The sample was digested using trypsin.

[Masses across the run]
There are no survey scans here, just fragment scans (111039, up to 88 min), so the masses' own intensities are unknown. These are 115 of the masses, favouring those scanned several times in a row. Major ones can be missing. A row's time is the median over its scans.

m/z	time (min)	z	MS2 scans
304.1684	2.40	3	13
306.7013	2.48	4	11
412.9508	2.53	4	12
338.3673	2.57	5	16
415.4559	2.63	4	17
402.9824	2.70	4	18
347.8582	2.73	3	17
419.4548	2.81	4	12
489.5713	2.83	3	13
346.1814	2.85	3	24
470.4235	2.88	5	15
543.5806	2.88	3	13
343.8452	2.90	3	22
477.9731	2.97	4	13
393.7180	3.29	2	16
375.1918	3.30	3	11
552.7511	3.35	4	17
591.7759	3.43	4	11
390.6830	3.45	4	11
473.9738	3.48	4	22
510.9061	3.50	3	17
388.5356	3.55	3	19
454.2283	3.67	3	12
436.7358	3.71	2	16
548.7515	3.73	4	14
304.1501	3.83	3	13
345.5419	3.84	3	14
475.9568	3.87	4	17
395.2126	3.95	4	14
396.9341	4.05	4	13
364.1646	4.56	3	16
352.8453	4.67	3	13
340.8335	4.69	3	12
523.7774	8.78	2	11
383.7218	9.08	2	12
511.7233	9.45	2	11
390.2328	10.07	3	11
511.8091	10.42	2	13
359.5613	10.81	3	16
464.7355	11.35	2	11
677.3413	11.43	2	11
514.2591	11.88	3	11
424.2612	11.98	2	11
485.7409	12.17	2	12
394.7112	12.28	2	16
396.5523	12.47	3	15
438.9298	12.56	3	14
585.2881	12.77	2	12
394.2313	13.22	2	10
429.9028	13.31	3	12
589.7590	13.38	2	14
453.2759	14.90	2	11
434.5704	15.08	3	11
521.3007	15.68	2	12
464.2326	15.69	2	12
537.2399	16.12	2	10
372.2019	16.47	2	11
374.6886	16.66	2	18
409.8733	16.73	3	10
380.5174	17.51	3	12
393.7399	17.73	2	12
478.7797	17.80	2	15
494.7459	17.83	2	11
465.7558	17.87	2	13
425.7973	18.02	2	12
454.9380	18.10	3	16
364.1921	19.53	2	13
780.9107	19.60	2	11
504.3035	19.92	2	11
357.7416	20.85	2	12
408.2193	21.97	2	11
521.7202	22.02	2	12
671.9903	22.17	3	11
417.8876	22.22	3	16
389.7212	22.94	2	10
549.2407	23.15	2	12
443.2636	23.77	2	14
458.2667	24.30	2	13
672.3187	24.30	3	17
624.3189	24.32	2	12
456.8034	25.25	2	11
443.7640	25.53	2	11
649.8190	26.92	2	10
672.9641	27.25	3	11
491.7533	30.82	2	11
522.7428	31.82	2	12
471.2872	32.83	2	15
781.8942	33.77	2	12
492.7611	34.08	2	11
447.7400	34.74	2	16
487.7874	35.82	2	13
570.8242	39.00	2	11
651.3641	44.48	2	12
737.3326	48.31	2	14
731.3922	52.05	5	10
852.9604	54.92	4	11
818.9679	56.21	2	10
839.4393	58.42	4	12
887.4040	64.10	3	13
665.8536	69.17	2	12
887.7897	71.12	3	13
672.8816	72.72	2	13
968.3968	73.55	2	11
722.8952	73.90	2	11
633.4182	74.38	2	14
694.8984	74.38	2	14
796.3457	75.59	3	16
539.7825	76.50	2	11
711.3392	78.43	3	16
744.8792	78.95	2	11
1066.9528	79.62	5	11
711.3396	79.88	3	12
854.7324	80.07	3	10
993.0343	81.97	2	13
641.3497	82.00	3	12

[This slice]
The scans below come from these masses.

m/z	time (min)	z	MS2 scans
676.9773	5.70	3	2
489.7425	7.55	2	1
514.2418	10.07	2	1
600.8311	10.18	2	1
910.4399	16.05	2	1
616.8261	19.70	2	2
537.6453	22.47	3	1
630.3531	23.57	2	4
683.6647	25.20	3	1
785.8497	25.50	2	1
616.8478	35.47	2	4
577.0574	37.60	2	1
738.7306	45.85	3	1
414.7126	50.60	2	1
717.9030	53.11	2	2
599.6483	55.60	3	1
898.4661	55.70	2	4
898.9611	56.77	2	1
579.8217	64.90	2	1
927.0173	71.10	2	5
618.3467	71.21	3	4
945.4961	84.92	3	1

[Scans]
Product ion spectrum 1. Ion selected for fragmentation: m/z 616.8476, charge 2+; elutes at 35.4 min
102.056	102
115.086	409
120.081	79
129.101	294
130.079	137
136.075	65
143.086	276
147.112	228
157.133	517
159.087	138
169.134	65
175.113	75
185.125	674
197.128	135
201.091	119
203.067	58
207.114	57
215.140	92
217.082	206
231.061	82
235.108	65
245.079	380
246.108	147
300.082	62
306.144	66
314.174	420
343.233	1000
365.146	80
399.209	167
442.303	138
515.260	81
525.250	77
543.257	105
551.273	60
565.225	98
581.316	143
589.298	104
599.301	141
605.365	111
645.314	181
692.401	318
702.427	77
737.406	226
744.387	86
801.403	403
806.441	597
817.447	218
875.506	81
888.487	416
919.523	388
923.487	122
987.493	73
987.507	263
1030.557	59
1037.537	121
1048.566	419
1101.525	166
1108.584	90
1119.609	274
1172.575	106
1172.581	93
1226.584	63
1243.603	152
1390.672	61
Proposed peptide: LAELNSYVPVK (99%)
Annotation:
| m/z | ion |
|---|---|
| 147.112 | y1 |
| 343.233 | y3 |
| 442.303 | y4 |
| 605.365 | y5 |
| 692.401 | y6 |
| 806.441 | y7 |
| 919.523 | y8 |
| 1048.566 | y9 |
| 1119.609 | y10 |
| 185.125 | b2 |
| 314.174 | b3 |
| 987.507 | b9 |
| 129.101 | y1-H2O |
| 1030.557 | y9-H2O |
| 157.133 | a2 |
| 169.134 | internal-VP-CO |
| 197.128 | internal-VP |
| 365.146 | internal-NSY |
| 102.056 | E immonium |
| 136.075 | Y immonium |

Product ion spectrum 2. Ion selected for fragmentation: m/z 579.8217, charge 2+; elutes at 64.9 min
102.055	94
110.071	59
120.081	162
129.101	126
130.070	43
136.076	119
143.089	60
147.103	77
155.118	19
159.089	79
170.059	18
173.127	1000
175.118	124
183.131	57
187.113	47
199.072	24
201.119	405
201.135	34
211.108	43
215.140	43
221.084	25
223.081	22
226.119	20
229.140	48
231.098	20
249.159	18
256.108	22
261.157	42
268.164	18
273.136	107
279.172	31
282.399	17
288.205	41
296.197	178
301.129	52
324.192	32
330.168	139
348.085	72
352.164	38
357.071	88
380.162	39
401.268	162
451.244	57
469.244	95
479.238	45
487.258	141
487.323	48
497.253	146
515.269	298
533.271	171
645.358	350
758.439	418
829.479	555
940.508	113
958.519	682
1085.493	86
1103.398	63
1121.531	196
Proposed peptide: SLEALEDLLR (99%)
Annotation:
| m/z | ion |
|---|---|
| 175.118 | y1 |
| 288.205 | y2 |
| 645.358 | y5 |
| 758.439 | y6 |
| 829.479 | y7 |
| 958.519 | y8 |
| 201.119 | b2 |
| 330.168 | b3 |
| 940.508 | y8-H2O |
| 173.127 | a2 |
| 102.055 | E immonium |

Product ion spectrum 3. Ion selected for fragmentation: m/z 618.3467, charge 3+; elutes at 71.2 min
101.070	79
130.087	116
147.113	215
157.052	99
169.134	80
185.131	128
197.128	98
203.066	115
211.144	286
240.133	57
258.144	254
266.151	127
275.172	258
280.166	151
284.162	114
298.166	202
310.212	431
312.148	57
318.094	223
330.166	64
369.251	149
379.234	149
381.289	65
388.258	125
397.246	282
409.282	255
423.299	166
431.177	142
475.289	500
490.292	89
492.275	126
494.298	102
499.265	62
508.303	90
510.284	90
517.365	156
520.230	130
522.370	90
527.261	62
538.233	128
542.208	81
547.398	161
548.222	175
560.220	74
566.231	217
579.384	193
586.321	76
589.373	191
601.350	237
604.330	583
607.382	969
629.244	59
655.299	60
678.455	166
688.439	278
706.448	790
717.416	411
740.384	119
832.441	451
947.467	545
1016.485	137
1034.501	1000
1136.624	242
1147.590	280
Proposed peptide: VPSIPLVLSDDLESIQK (98%)
Annotation:
| m/z | ion |
|---|---|
| 147.113 | y1 |
| 275.172 | y2 |
| 388.258 | y3 |
| 475.289 | y4 |
| 604.330 | y5 |
| 717.416 | y6 |
| 832.441 | y7 |
| 947.467 | y8 |
| 1034.501 | y9 |
| 1147.590 | y10 |
| 197.128 | b2 |
| 284.162 | b3 |
| 397.246 | b4 |
| 494.298 | b5 |
| 607.382 | b6 |
| 706.448 | b7 |
| 1136.624 | b11 |
| 130.087 | y1-NH3 |
| 258.144 | y2-NH3 |
| 586.321 | y5-H2O |
| 1016.485 | y9-H2O |
| 266.151 | b3-H2O |
| 379.234 | b4-H2O |
| 589.373 | b6-H2O |
| 688.439 | b7-H2O |
| 169.134 | a2 |
| 369.251 | a4 |
| 579.384 | a6 |
| 678.455 | a7 |
| 203.066 | internal-SD |
| 211.144 | internal-IP |
| 310.212 | internal-PLV |
| 318.094 | internal-SDD |
| 330.166 | internal-LES |
| 423.299 | internal-IPLV |
| 431.177 | internal-LSDD |
| 101.070 | Q immonium |

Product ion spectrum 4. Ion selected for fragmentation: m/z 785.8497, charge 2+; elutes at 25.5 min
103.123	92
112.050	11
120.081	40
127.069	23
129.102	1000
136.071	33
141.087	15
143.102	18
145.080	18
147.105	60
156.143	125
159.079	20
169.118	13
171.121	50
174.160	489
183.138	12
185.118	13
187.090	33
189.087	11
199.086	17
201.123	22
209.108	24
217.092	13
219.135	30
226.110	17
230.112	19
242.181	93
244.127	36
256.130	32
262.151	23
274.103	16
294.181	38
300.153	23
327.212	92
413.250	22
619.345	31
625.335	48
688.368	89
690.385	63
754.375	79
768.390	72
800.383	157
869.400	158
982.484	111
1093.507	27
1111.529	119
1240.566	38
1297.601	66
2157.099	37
Proposed peptide: N[Deamidated]GTGEEIDESLYSR (90%)
Annotation:
| m/z | ion |
|---|---|
| 262.151 | y2 |
| 625.335 | y5 |
| 754.375 | y6 |
| 869.400 | y7 |
| 982.484 | y8 |
| 1111.529 | y9 |
| 1240.566 | y10 |
| 1297.601 | y11 |
| 274.103 | b3 |
| 1093.507 | y9-H2O |

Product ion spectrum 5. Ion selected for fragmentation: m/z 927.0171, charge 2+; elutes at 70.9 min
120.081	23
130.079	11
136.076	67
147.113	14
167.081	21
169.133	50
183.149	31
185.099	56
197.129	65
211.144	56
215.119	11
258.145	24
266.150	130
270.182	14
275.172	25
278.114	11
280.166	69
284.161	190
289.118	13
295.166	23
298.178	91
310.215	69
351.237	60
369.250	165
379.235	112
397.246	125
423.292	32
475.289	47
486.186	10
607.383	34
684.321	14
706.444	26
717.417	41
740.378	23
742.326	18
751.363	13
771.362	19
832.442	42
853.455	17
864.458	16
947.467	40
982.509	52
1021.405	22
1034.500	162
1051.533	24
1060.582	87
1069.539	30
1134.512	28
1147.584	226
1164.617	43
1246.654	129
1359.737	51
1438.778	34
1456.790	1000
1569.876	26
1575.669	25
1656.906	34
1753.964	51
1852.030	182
The same neutral mass as scan 3, at another charge and at about the same time. Recurring here: that scan's y1, y2, y4, y6, y7, y8, y9 and y10.
Proposed peptide: VPSIPLVLSDDLESIQK (99%)
Annotation:
| m/z | ion |
|---|---|
| 147.113 | y1 |
| 275.172 | y2 |
| 475.289 | y4 |
| 717.417 | y6 |
| 832.442 | y7 |
| 947.467 | y8 |
| 1034.500 | y9 |
| 1147.584 | y10 |
| 1246.654 | y11 |
| 1359.737 | y12 |
| 1456.790 | y13 |
| 1569.876 | y14 |
| 1656.906 | y15 |
| 1753.964 | y16 |
| 197.129 | b2 |
| 284.161 | b3 |
| 397.246 | b4 |
| 607.383 | b6 |
| 706.444 | b7 |
| 258.145 | y2-NH3 |
| 1438.778 | y13-H2O |
| 266.150 | b3-H2O |
| 379.235 | b4-H2O |
| 169.133 | a2 |
| 369.250 | a4 |
| 183.149 | internal-IP-CO |
| 211.144 | internal-IP |
| 280.166 | internal-PSI-H2O |
| 298.178 | internal-PSI |
| 310.215 | internal-PLV |

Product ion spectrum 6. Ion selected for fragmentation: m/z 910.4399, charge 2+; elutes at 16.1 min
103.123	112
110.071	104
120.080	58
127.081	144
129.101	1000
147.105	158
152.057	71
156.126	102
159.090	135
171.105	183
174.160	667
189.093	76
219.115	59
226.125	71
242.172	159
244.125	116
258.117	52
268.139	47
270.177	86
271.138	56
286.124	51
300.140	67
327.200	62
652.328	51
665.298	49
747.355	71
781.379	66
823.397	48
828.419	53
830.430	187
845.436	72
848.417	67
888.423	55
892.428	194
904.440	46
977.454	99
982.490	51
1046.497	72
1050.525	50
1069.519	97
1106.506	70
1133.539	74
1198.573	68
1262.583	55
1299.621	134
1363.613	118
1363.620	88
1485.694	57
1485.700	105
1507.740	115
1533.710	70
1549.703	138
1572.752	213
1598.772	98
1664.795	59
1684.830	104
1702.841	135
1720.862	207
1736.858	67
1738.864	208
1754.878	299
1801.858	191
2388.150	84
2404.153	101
Proposed peptide: GVIWTESHQESSM[Oxidation]LAK at M+1 (90%)
Annotation:
| m/z | ion |
|---|---|
| 652.328 | y6 |
| 781.379 | y7 |
| 1046.497 | y9 |
| 1133.539 | y10 |
| 1262.583 | y11 |
| 1363.613 | y12 |
| 1549.703 | y13 |
| 270.177 | b3 |
| 845.436 | y8-CH4SO |
| 1198.573 | y11-CH4SO |
| 1299.621 | y12-CH4SO |
| 1485.700 | y13-CH4SO |
| 892.428 | b8-H2O |
| 129.101 | a2 |
| 110.071 | H immonium |
| 159.090 | W immonium |

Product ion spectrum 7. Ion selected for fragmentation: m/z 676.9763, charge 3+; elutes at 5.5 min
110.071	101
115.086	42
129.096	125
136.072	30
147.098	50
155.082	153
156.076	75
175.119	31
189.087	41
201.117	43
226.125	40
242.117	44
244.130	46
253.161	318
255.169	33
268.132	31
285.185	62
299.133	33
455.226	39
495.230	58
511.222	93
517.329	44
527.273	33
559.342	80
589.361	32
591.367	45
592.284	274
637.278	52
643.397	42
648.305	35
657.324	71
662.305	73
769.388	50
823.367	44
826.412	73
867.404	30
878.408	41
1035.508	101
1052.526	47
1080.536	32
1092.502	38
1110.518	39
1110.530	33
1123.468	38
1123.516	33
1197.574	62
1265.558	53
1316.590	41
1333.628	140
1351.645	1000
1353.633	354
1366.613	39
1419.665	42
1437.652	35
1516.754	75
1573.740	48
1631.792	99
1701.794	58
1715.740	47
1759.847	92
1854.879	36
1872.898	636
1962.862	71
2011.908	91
Proposed peptide: LTVASHEEM[Oxidation]HNTAPPGQGH (65%)
Annotation:
| m/z | ion |
|---|---|
| 156.076 | y1 |
| 495.230 | y5 |
| 592.284 | y6 |
| 878.408 | y9 |
| 1715.740 | y16 |
| 867.404 | b8 |
| 1265.558 | b11 |
| 1366.613 | b12 |
| 1437.652 | b13 |
| 637.278 | y12-H2O^2 |
| 110.071 | H immonium |

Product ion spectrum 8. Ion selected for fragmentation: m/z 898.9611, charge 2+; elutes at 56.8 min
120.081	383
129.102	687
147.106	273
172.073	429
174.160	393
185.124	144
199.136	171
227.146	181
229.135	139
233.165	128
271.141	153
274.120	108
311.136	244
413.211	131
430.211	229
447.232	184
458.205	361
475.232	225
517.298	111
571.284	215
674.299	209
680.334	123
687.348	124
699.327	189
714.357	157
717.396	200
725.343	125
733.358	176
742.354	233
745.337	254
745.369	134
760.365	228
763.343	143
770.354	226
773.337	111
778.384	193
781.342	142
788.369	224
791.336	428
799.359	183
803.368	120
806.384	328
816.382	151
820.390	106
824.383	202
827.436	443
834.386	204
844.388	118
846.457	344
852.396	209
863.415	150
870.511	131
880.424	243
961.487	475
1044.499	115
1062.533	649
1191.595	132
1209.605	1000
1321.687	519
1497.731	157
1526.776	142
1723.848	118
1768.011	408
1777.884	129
Proposed peptide: GNVGFIFTN[Deamidated]ESLQEIK (98%)
Annotation:
| m/z | ion |
|---|---|
| 517.298 | y4 |
| 846.457 | y7 |
| 961.487 | y8 |
| 1062.533 | y9 |
| 1209.605 | y10 |
| 1526.776 | y13 |
| 172.073 | b2 |
| 271.141 | b3 |
| 475.232 | b5 |
| 129.102 | y1-H2O |
| 1191.595 | y10-H2O |
| 311.136 | b4-NH3 |
| 458.205 | b5-NH3 |
| 571.284 | b6-NH3 |
| 120.081 | F immonium |

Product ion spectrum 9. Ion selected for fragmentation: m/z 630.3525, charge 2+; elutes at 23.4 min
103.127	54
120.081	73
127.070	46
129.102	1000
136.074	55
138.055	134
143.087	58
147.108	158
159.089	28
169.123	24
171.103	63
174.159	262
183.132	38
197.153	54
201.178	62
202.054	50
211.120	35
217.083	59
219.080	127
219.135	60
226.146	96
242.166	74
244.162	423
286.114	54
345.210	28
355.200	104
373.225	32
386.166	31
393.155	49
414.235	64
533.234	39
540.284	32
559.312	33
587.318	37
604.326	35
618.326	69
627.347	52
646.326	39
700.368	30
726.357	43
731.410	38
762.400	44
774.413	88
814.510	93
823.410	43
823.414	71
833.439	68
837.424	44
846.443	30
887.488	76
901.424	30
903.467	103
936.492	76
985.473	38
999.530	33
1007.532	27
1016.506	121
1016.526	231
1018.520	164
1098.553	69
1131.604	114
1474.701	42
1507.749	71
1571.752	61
Proposed peptide: KLNAAEFIEPK (99%)
Annotation:
| m/z | ion |
|---|---|
| 244.162 | y2 |
| 762.400 | y6 |
| 833.439 | y7 |
| 1018.520 | y9 |
| 1131.604 | y10 |
| 627.347 | b6 |
| 774.413 | b7 |
| 887.488 | b8 |
| 1016.526 | b9 |
| 129.102 | y1-H2O |
| 355.200 | y3-H2O |
| 386.166 | internal-NAAE |
| 120.081 | F immonium |

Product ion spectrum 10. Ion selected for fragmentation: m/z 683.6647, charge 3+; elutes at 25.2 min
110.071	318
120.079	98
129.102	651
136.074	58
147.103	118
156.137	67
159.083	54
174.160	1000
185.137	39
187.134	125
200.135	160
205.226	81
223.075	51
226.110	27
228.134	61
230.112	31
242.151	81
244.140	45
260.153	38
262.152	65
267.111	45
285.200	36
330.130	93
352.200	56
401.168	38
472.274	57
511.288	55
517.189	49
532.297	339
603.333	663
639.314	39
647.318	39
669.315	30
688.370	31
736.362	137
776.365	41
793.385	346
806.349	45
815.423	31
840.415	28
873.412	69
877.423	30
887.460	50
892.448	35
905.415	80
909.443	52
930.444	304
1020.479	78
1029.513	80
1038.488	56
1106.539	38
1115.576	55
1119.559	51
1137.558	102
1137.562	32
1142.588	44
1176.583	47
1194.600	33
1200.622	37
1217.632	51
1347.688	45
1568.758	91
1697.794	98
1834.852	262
Proposed peptide: TIHEGTYAFVHGPTFESR (99%)
Annotation:
| m/z | ion |
|---|---|
| 262.152 | y2 |
| 736.362 | y6 |
| 793.385 | y7 |
| 930.444 | y8 |
| 1029.513 | y9 |
| 1176.583 | y10 |
| 1568.758 | y14 |
| 1697.794 | y15 |
| 1834.852 | y16 |
| 352.200 | b3 |
| 639.314 | b6 |
| 873.412 | b8 |
| 1020.479 | b9 |
| 1119.559 | b10 |
| 244.140 | y2-H2O |
| 776.365 | y7-NH3 |
| 110.071 | H immonium |
| 120.079 | F immonium |
| 136.074 | Y immonium |

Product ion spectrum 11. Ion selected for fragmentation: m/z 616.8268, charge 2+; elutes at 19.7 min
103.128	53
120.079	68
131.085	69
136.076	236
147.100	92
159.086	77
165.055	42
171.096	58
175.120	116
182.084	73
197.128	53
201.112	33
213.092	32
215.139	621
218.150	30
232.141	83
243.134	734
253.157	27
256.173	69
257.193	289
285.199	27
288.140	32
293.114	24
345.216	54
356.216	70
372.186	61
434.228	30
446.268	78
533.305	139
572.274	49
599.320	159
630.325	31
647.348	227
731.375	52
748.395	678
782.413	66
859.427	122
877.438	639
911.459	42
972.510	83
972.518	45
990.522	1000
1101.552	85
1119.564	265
Proposed peptide: IELETNSTLGR (99%)
Annotation:
| m/z | ion |
|---|---|
| 175.120 | y1 |
| 232.141 | y2 |
| 446.268 | y4 |
| 533.305 | y5 |
| 647.348 | y6 |
| 748.395 | y7 |
| 877.438 | y8 |
| 990.522 | y9 |
| 1119.564 | y10 |
| 243.134 | b2 |
| 356.216 | b3 |
| 630.325 | y6-NH3 |
| 731.375 | y7-NH3 |
| 859.427 | y8-H2O |
| 972.510 | y9-H2O |
| 1101.552 | y10-H2O |
| 215.139 | a2 |

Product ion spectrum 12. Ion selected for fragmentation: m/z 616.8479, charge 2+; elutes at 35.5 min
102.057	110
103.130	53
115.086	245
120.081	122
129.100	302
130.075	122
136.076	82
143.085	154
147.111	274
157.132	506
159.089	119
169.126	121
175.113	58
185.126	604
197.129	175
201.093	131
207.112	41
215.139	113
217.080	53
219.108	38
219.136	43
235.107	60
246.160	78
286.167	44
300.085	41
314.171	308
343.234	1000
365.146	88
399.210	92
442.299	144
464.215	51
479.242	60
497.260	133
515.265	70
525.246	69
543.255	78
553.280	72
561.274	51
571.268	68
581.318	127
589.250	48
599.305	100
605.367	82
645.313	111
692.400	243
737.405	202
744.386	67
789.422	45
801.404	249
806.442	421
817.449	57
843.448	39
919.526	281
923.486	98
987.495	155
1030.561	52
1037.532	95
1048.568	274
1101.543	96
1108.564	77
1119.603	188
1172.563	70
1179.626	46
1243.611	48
Same precursor as scan 1 and at about the same time. The peaks in common include that scan's y3, y4, y5, y6, y7, y8, y9 and y10.
Proposed peptide: LAELNSYVPVK (99%)
Annotation:
| m/z | ion |
|---|---|
| 147.111 | y1 |
| 343.234 | y3 |
| 442.299 | y4 |
| 605.367 | y5 |
| 692.400 | y6 |
| 806.442 | y7 |
| 919.526 | y8 |
| 1048.568 | y9 |
| 1119.603 | y10 |
| 185.126 | b2 |
| 314.171 | b3 |
| 789.422 | y7-NH3 |
| 1030.561 | y9-H2O |
| 157.132 | a2 |
| 197.129 | internal-VP |
| 365.146 | internal-NSY |
| 464.215 | internal-NSYV |
| 136.076 | Y immonium |

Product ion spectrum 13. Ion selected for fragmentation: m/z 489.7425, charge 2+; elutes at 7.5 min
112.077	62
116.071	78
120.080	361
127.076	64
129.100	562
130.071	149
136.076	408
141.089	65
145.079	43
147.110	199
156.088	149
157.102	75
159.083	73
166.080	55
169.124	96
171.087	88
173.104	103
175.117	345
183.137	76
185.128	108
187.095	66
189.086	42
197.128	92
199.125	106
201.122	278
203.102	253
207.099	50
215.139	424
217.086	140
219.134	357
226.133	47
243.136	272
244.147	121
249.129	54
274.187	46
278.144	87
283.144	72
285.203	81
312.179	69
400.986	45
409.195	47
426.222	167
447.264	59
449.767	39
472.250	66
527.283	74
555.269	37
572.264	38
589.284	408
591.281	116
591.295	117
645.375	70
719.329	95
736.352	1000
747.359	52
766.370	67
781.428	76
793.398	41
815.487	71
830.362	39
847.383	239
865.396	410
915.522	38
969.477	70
Proposed peptide: LEFYNHR (99%)
Annotation:
| m/z | ion |
|---|---|
| 175.117 | y1 |
| 312.179 | y2 |
| 426.222 | y3 |
| 589.284 | y4 |
| 736.352 | y5 |
| 865.396 | y6 |
| 243.136 | b2 |
| 409.195 | y3-NH3 |
| 572.264 | y4-NH3 |
| 719.329 | y5-NH3 |
| 847.383 | y6-H2O |
| 215.139 | a2 |
| 120.080 | F immonium |
| 136.076 | Y immonium |

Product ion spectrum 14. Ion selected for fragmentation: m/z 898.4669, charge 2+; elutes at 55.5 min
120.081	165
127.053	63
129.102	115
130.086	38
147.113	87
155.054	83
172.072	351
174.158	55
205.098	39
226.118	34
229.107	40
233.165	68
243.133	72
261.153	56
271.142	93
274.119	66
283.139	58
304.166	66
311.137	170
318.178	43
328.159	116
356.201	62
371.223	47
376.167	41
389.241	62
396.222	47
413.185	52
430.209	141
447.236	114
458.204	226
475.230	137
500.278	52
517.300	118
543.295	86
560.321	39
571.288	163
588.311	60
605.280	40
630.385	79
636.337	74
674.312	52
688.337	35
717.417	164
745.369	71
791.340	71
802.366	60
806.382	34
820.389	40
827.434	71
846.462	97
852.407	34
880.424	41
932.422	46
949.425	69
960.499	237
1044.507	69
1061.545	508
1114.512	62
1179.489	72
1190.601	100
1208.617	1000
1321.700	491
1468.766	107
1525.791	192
Compared with scan 8, the neutral mass is about 0.99 Da lighter. Recurring here: scan 8's b2, b3, b5, y4 and y7. Shifted by that mass: that scan's y8 to 960.499, y9 to 1061.545, y10 to 1208.617, y13 to 1525.791.
Proposed peptide: GNVGFIFTNESLQEIK (99%)
Annotation:
| m/z | ion |
|---|---|
| 147.113 | y1 |
| 389.241 | y3 |
| 517.300 | y4 |
| 630.385 | y5 |
| 717.417 | y6 |
| 846.462 | y7 |
| 960.499 | y8 |
| 1061.545 | y9 |
| 1208.617 | y10 |
| 1321.700 | y11 |
| 1468.766 | y12 |
| 1525.791 | y13 |
| 172.072 | b2 |
| 271.142 | b3 |
| 328.159 | b4 |
| 475.230 | b5 |
| 588.311 | b6 |
| 129.102 | y1-H2O |
| 130.086 | y1-NH3 |
| 371.223 | y3-H2O |
| 500.278 | y4-NH3 |
| 1044.507 | y9-NH3 |
| 1190.601 | y10-H2O |
| 311.137 | b4-NH3 |
| 458.204 | b5-NH3 |
| 571.288 | b6-NH3 |
| 447.236 | a5 |
| 560.321 | a6 |
| 205.098 | internal-GF |
| 243.133 | internal-EI |
| 304.166 | internal-VGF |
| 120.081 | F immonium |

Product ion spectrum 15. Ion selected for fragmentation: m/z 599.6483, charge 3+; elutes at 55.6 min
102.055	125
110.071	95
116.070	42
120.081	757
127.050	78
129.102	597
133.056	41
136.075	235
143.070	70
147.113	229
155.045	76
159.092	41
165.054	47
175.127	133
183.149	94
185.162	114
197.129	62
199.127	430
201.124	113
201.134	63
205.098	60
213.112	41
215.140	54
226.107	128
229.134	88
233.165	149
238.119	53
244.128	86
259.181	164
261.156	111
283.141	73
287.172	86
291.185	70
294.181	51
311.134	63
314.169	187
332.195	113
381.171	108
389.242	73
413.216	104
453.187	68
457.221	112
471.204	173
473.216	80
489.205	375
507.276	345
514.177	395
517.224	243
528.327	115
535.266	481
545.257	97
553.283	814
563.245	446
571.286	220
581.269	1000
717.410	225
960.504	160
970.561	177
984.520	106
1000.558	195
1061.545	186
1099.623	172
Proposed peptide: GNVGFIFTNESLQEIK at M+1 (85%)
Annotation:
| m/z | ion |
|---|---|
| 147.113 | y1 |
| 389.242 | y3 |
| 717.410 | y6 |
| 960.504 | y8 |
| 1061.545 | y9 |
| 129.102 | y1-H2O |
| 155.045 | b2-NH3 |
| 311.134 | b4-NH3 |
| 457.221 | b5-H2O |
| 571.286 | b6-NH3 |
| 102.055 | E immonium |
| 120.081 | F immonium |

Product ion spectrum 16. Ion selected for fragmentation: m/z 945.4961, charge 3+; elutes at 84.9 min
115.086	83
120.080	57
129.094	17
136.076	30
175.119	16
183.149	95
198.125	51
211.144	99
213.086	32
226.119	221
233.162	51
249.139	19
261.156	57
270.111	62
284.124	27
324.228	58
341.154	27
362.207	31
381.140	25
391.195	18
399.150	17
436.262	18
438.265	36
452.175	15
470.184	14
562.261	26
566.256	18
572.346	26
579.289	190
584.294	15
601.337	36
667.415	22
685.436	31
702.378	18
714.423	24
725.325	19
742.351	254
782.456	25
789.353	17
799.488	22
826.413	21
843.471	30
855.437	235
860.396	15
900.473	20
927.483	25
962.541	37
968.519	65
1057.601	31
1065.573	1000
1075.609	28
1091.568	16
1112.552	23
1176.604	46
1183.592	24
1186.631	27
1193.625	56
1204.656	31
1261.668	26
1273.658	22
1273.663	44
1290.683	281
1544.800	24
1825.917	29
Proposed peptide: LFTPLLNYLEGPDAPQPIIYPYGSR (99%)
Annotation:
| m/z | ion |
|---|---|
| 175.119 | y1 |
| 579.289 | y5 |
| 742.351 | y6 |
| 855.437 | y7 |
| 968.519 | y8 |
| 1065.573 | y9 |
| 1193.625 | y10 |
| 1290.683 | y11 |
| 261.156 | b2 |
| 362.207 | b3 |
| 572.346 | b5 |
| 962.541 | b8 |
| 1075.609 | b9 |
| 1204.656 | b10 |
| 1544.800 | b14 |
| 562.261 | y5-NH3 |
| 725.325 | y6-NH3 |
| 1176.604 | y10-NH3 |
| 1273.658 | y11-NH3 |
| 667.415 | b6-H2O |
| 1057.601 | b9-H2O |
| 233.162 | a2 |
| 183.149 | internal-PL-CO |
| 198.125 | internal-PQ-CO |
| 211.144 | internal-PL |
| 213.086 | internal-PD |
| 226.119 | internal-PQ |
| 270.111 | internal-GPD |
| 284.124 | internal-EGP |
| 324.228 | internal-PLL |
| 391.195 | internal-LNY |
| 399.150 | internal-EGPD |
| 601.337 | internal-PLLNY |
| 714.423 | internal-PLLNYL |
| 120.080 | F immonium |
| 136.076 | Y immonium |

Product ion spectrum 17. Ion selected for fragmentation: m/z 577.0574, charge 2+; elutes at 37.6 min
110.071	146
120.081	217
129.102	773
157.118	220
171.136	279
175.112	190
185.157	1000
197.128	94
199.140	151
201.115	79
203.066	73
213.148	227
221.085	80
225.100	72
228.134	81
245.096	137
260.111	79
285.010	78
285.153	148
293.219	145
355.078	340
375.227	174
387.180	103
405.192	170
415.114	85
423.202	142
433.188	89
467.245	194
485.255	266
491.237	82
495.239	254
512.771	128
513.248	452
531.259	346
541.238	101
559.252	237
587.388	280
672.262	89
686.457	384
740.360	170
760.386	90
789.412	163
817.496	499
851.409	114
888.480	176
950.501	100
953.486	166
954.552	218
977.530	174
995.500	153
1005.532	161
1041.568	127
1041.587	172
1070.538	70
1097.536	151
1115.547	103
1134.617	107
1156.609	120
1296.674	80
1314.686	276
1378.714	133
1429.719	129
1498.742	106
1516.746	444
Proposed peptide: unassigned
A peptide near this m/z would explain some peaks: LVSDGTDSHMVLVSLR, 3+, precursor 576.97. Ions: y5 587.388, y6 686.457, y7 817.496, y8 954.552, y9 1041.587, y10 1156.609, y12 1314.686, y13 1429.719, y14 1516.746

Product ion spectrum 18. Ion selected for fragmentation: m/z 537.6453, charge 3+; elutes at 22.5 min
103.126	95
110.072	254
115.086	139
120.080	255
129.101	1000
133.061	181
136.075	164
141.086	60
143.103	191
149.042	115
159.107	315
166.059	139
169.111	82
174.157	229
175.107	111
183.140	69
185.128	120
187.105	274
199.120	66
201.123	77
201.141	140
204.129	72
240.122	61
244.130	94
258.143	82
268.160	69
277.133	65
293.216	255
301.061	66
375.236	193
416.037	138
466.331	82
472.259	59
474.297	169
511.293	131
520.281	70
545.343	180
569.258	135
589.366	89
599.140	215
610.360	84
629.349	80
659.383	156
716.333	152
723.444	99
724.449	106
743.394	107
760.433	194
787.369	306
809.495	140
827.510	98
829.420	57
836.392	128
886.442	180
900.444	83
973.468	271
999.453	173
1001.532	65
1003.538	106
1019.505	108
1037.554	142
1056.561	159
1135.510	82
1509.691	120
Proposed peptide: AALKPELQTNAVLSR (90%)
Annotation:
| m/z | ion |
|---|---|
| 375.236 | y3 |
| 474.297 | y4 |
| 545.343 | y5 |
| 659.383 | y6 |
| 760.433 | y7 |
| 610.360 | b6 |
| 723.444 | b7 |
| 743.394 | y7-NH3 |
| 115.086 | a2 |

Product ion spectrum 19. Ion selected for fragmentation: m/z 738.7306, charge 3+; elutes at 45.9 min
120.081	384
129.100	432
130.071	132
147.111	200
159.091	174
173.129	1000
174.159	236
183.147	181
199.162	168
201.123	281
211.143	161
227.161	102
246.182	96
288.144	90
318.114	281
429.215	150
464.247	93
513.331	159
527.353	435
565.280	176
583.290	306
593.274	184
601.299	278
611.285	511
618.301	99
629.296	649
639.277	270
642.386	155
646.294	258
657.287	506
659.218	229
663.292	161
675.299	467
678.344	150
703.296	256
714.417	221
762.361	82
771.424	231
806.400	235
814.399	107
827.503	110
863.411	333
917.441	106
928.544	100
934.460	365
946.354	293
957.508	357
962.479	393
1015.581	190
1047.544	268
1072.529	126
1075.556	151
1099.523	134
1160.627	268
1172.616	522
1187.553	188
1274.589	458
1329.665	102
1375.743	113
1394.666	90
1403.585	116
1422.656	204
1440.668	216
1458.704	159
Proposed peptide: ILAGESDQLGDVSTLSNPGIVK at M+1 (90%)
Annotation:
| m/z | ion |
|---|---|
| 147.111 | y1 |
| 246.182 | y2 |
| 513.331 | y5 |
| 714.417 | y7 |
| 827.503 | y8 |
| 928.544 | y9 |
| 1015.581 | y10 |
| 814.399 | b8 |
| 1099.523 | b11 |

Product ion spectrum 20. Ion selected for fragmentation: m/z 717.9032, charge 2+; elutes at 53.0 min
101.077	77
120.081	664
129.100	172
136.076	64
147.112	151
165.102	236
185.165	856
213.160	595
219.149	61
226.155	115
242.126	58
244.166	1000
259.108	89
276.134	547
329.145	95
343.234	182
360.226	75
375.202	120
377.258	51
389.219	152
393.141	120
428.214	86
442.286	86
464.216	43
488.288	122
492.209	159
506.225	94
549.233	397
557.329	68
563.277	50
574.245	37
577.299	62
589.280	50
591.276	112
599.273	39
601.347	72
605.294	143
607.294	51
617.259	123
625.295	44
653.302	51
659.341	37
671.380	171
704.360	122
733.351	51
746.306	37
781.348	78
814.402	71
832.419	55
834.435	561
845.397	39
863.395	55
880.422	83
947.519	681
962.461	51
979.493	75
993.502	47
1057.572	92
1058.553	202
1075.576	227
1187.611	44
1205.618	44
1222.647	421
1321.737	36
Proposed peptide: IVFQLYNDVVPK (99%)
Annotation:
| m/z | ion |
|---|---|
| 147.112 | y1 |
| 244.166 | y2 |
| 343.234 | y3 |
| 557.329 | y5 |
| 834.435 | y7 |
| 947.519 | y8 |
| 1075.576 | y9 |
| 1222.647 | y10 |
| 213.160 | b2 |
| 360.226 | b3 |
| 488.288 | b4 |
| 993.502 | b8 |
| 226.155 | y2-H2O |
| 1057.572 | y9-H2O |
| 1058.553 | y9-NH3 |
| 1205.618 | y10-NH3 |
| 185.165 | a2 |
| 276.134 | internal-FQ |
| 329.145 | internal-NDV |
| 375.202 | internal-VFQ |
| 389.219 | internal-FQL |
| 393.141 | internal-YND |
| 428.214 | internal-NDVV |
| 492.209 | internal-YNDV |
| 506.225 | internal-LYND |
| 120.081 | F immonium |
| 136.076 | Y immonium |

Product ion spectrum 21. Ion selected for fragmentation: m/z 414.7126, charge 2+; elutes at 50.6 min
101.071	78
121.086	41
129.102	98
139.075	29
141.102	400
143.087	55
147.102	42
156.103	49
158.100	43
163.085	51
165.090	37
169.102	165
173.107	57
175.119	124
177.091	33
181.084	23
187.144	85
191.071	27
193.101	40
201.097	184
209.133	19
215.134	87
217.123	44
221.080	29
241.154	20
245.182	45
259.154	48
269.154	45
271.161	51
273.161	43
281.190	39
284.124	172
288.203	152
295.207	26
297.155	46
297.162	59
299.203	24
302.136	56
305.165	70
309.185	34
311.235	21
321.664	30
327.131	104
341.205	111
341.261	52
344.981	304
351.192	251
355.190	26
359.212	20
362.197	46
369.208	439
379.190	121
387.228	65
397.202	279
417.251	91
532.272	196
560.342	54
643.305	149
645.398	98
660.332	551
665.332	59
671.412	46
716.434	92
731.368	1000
Proposed peptide: PAQDELR (99%)
Annotation:
| m/z | ion |
|---|---|
| 175.119 | y1 |
| 288.203 | y2 |
| 532.272 | y4 |
| 660.332 | y5 |
| 731.368 | y6 |
| 297.155 | b3 |
| 643.305 | y5-NH3 |
| 321.664 | y5-H2O^2 |
| 141.102 | a2 |
| 101.071 | Q immonium |

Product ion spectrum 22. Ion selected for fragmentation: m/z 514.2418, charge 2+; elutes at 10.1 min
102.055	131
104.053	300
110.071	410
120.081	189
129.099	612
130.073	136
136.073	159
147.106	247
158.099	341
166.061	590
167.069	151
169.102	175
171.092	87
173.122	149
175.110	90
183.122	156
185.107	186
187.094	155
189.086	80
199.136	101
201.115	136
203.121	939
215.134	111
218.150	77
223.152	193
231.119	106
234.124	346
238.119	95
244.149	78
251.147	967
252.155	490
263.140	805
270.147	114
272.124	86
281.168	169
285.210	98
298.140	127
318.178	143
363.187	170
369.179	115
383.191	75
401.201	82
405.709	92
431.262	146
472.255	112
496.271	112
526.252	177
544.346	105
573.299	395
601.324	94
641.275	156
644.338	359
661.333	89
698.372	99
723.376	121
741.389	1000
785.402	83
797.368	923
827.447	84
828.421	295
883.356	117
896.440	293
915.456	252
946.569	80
Proposed peptide: MVGVDYSEK (99%)
Annotation:
| m/z | ion |
|---|---|
| 363.187 | y3 |
| 526.252 | y4 |
| 641.275 | y5 |
| 797.368 | y7 |
| 896.440 | y8 |
| 231.119 | b2 |
| 203.121 | a2 |
| 272.124 | internal-GVD |
| 102.055 | E immonium |
| 104.053 | M immonium |
| 136.073 | Y immonium |
Likely also present: GEVSHDGSNLIINGK, 3+, precursor 513.93. Ions: y3 318.178, y4 431.262, y5 544.346, b9 883.356

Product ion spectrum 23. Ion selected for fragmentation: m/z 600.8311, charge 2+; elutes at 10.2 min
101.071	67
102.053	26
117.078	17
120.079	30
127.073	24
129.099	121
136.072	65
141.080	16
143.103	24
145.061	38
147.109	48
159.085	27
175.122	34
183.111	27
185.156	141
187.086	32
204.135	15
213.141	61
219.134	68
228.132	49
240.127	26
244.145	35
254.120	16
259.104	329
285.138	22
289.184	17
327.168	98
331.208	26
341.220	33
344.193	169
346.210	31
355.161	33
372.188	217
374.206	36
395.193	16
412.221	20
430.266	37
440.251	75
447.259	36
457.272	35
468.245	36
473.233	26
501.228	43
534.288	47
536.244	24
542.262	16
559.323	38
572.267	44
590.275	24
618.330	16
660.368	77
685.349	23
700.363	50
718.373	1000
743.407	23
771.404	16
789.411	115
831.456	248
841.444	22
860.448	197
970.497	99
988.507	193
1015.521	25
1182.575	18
Proposed peptide: IVQAETEVVGR (99%)
Annotation:
| m/z | ion |
|---|---|
| 175.122 | y1 |
| 331.208 | y3 |
| 559.323 | y5 |
| 660.368 | y6 |
| 789.411 | y7 |
| 860.448 | y8 |
| 988.507 | y9 |
| 341.220 | b3 |
| 771.404 | b7 |
| 970.497 | y9-H2O |
| 101.071 | Q immonium |

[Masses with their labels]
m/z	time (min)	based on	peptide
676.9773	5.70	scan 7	LTVASHEEM[Oxidation]HNTAPPGQGH (uncertain)
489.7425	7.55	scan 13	LEFYNHR
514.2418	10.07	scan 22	MVGVDYSEK
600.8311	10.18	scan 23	IVQAETEVVGR
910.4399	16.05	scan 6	GVIWTESHQESSM[Oxidation]LAK at M+1
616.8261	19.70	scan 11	IELETNSTLGR
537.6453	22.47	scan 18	AALKPELQTNAVLSR
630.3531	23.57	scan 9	KLNAAEFIEPK
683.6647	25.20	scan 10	TIHEGTYAFVHGPTFESR
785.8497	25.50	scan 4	N[Deamidated]GTGEEIDESLYSR
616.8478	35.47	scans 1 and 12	LAELNSYVPVK
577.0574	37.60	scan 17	unlabelled
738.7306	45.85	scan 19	ILAGESDQLGDVSTLSNPGIVK at M+1
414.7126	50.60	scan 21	PAQDELR
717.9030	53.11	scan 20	IVFQLYNDVVPK
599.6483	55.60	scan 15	GNVGFIFTNESLQEIK at M+1
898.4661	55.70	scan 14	GNVGFIFTNESLQEIK
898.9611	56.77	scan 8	GNVGFIFTN[Deamidated]ESLQEIK
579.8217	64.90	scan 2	SLEALEDLLR
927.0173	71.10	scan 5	VPSIPLVLSDDLESIQK
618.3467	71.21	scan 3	VPSIPLVLSDDLESIQK
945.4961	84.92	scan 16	LFTPLLNYLEGPDAPQPIIYPYGSR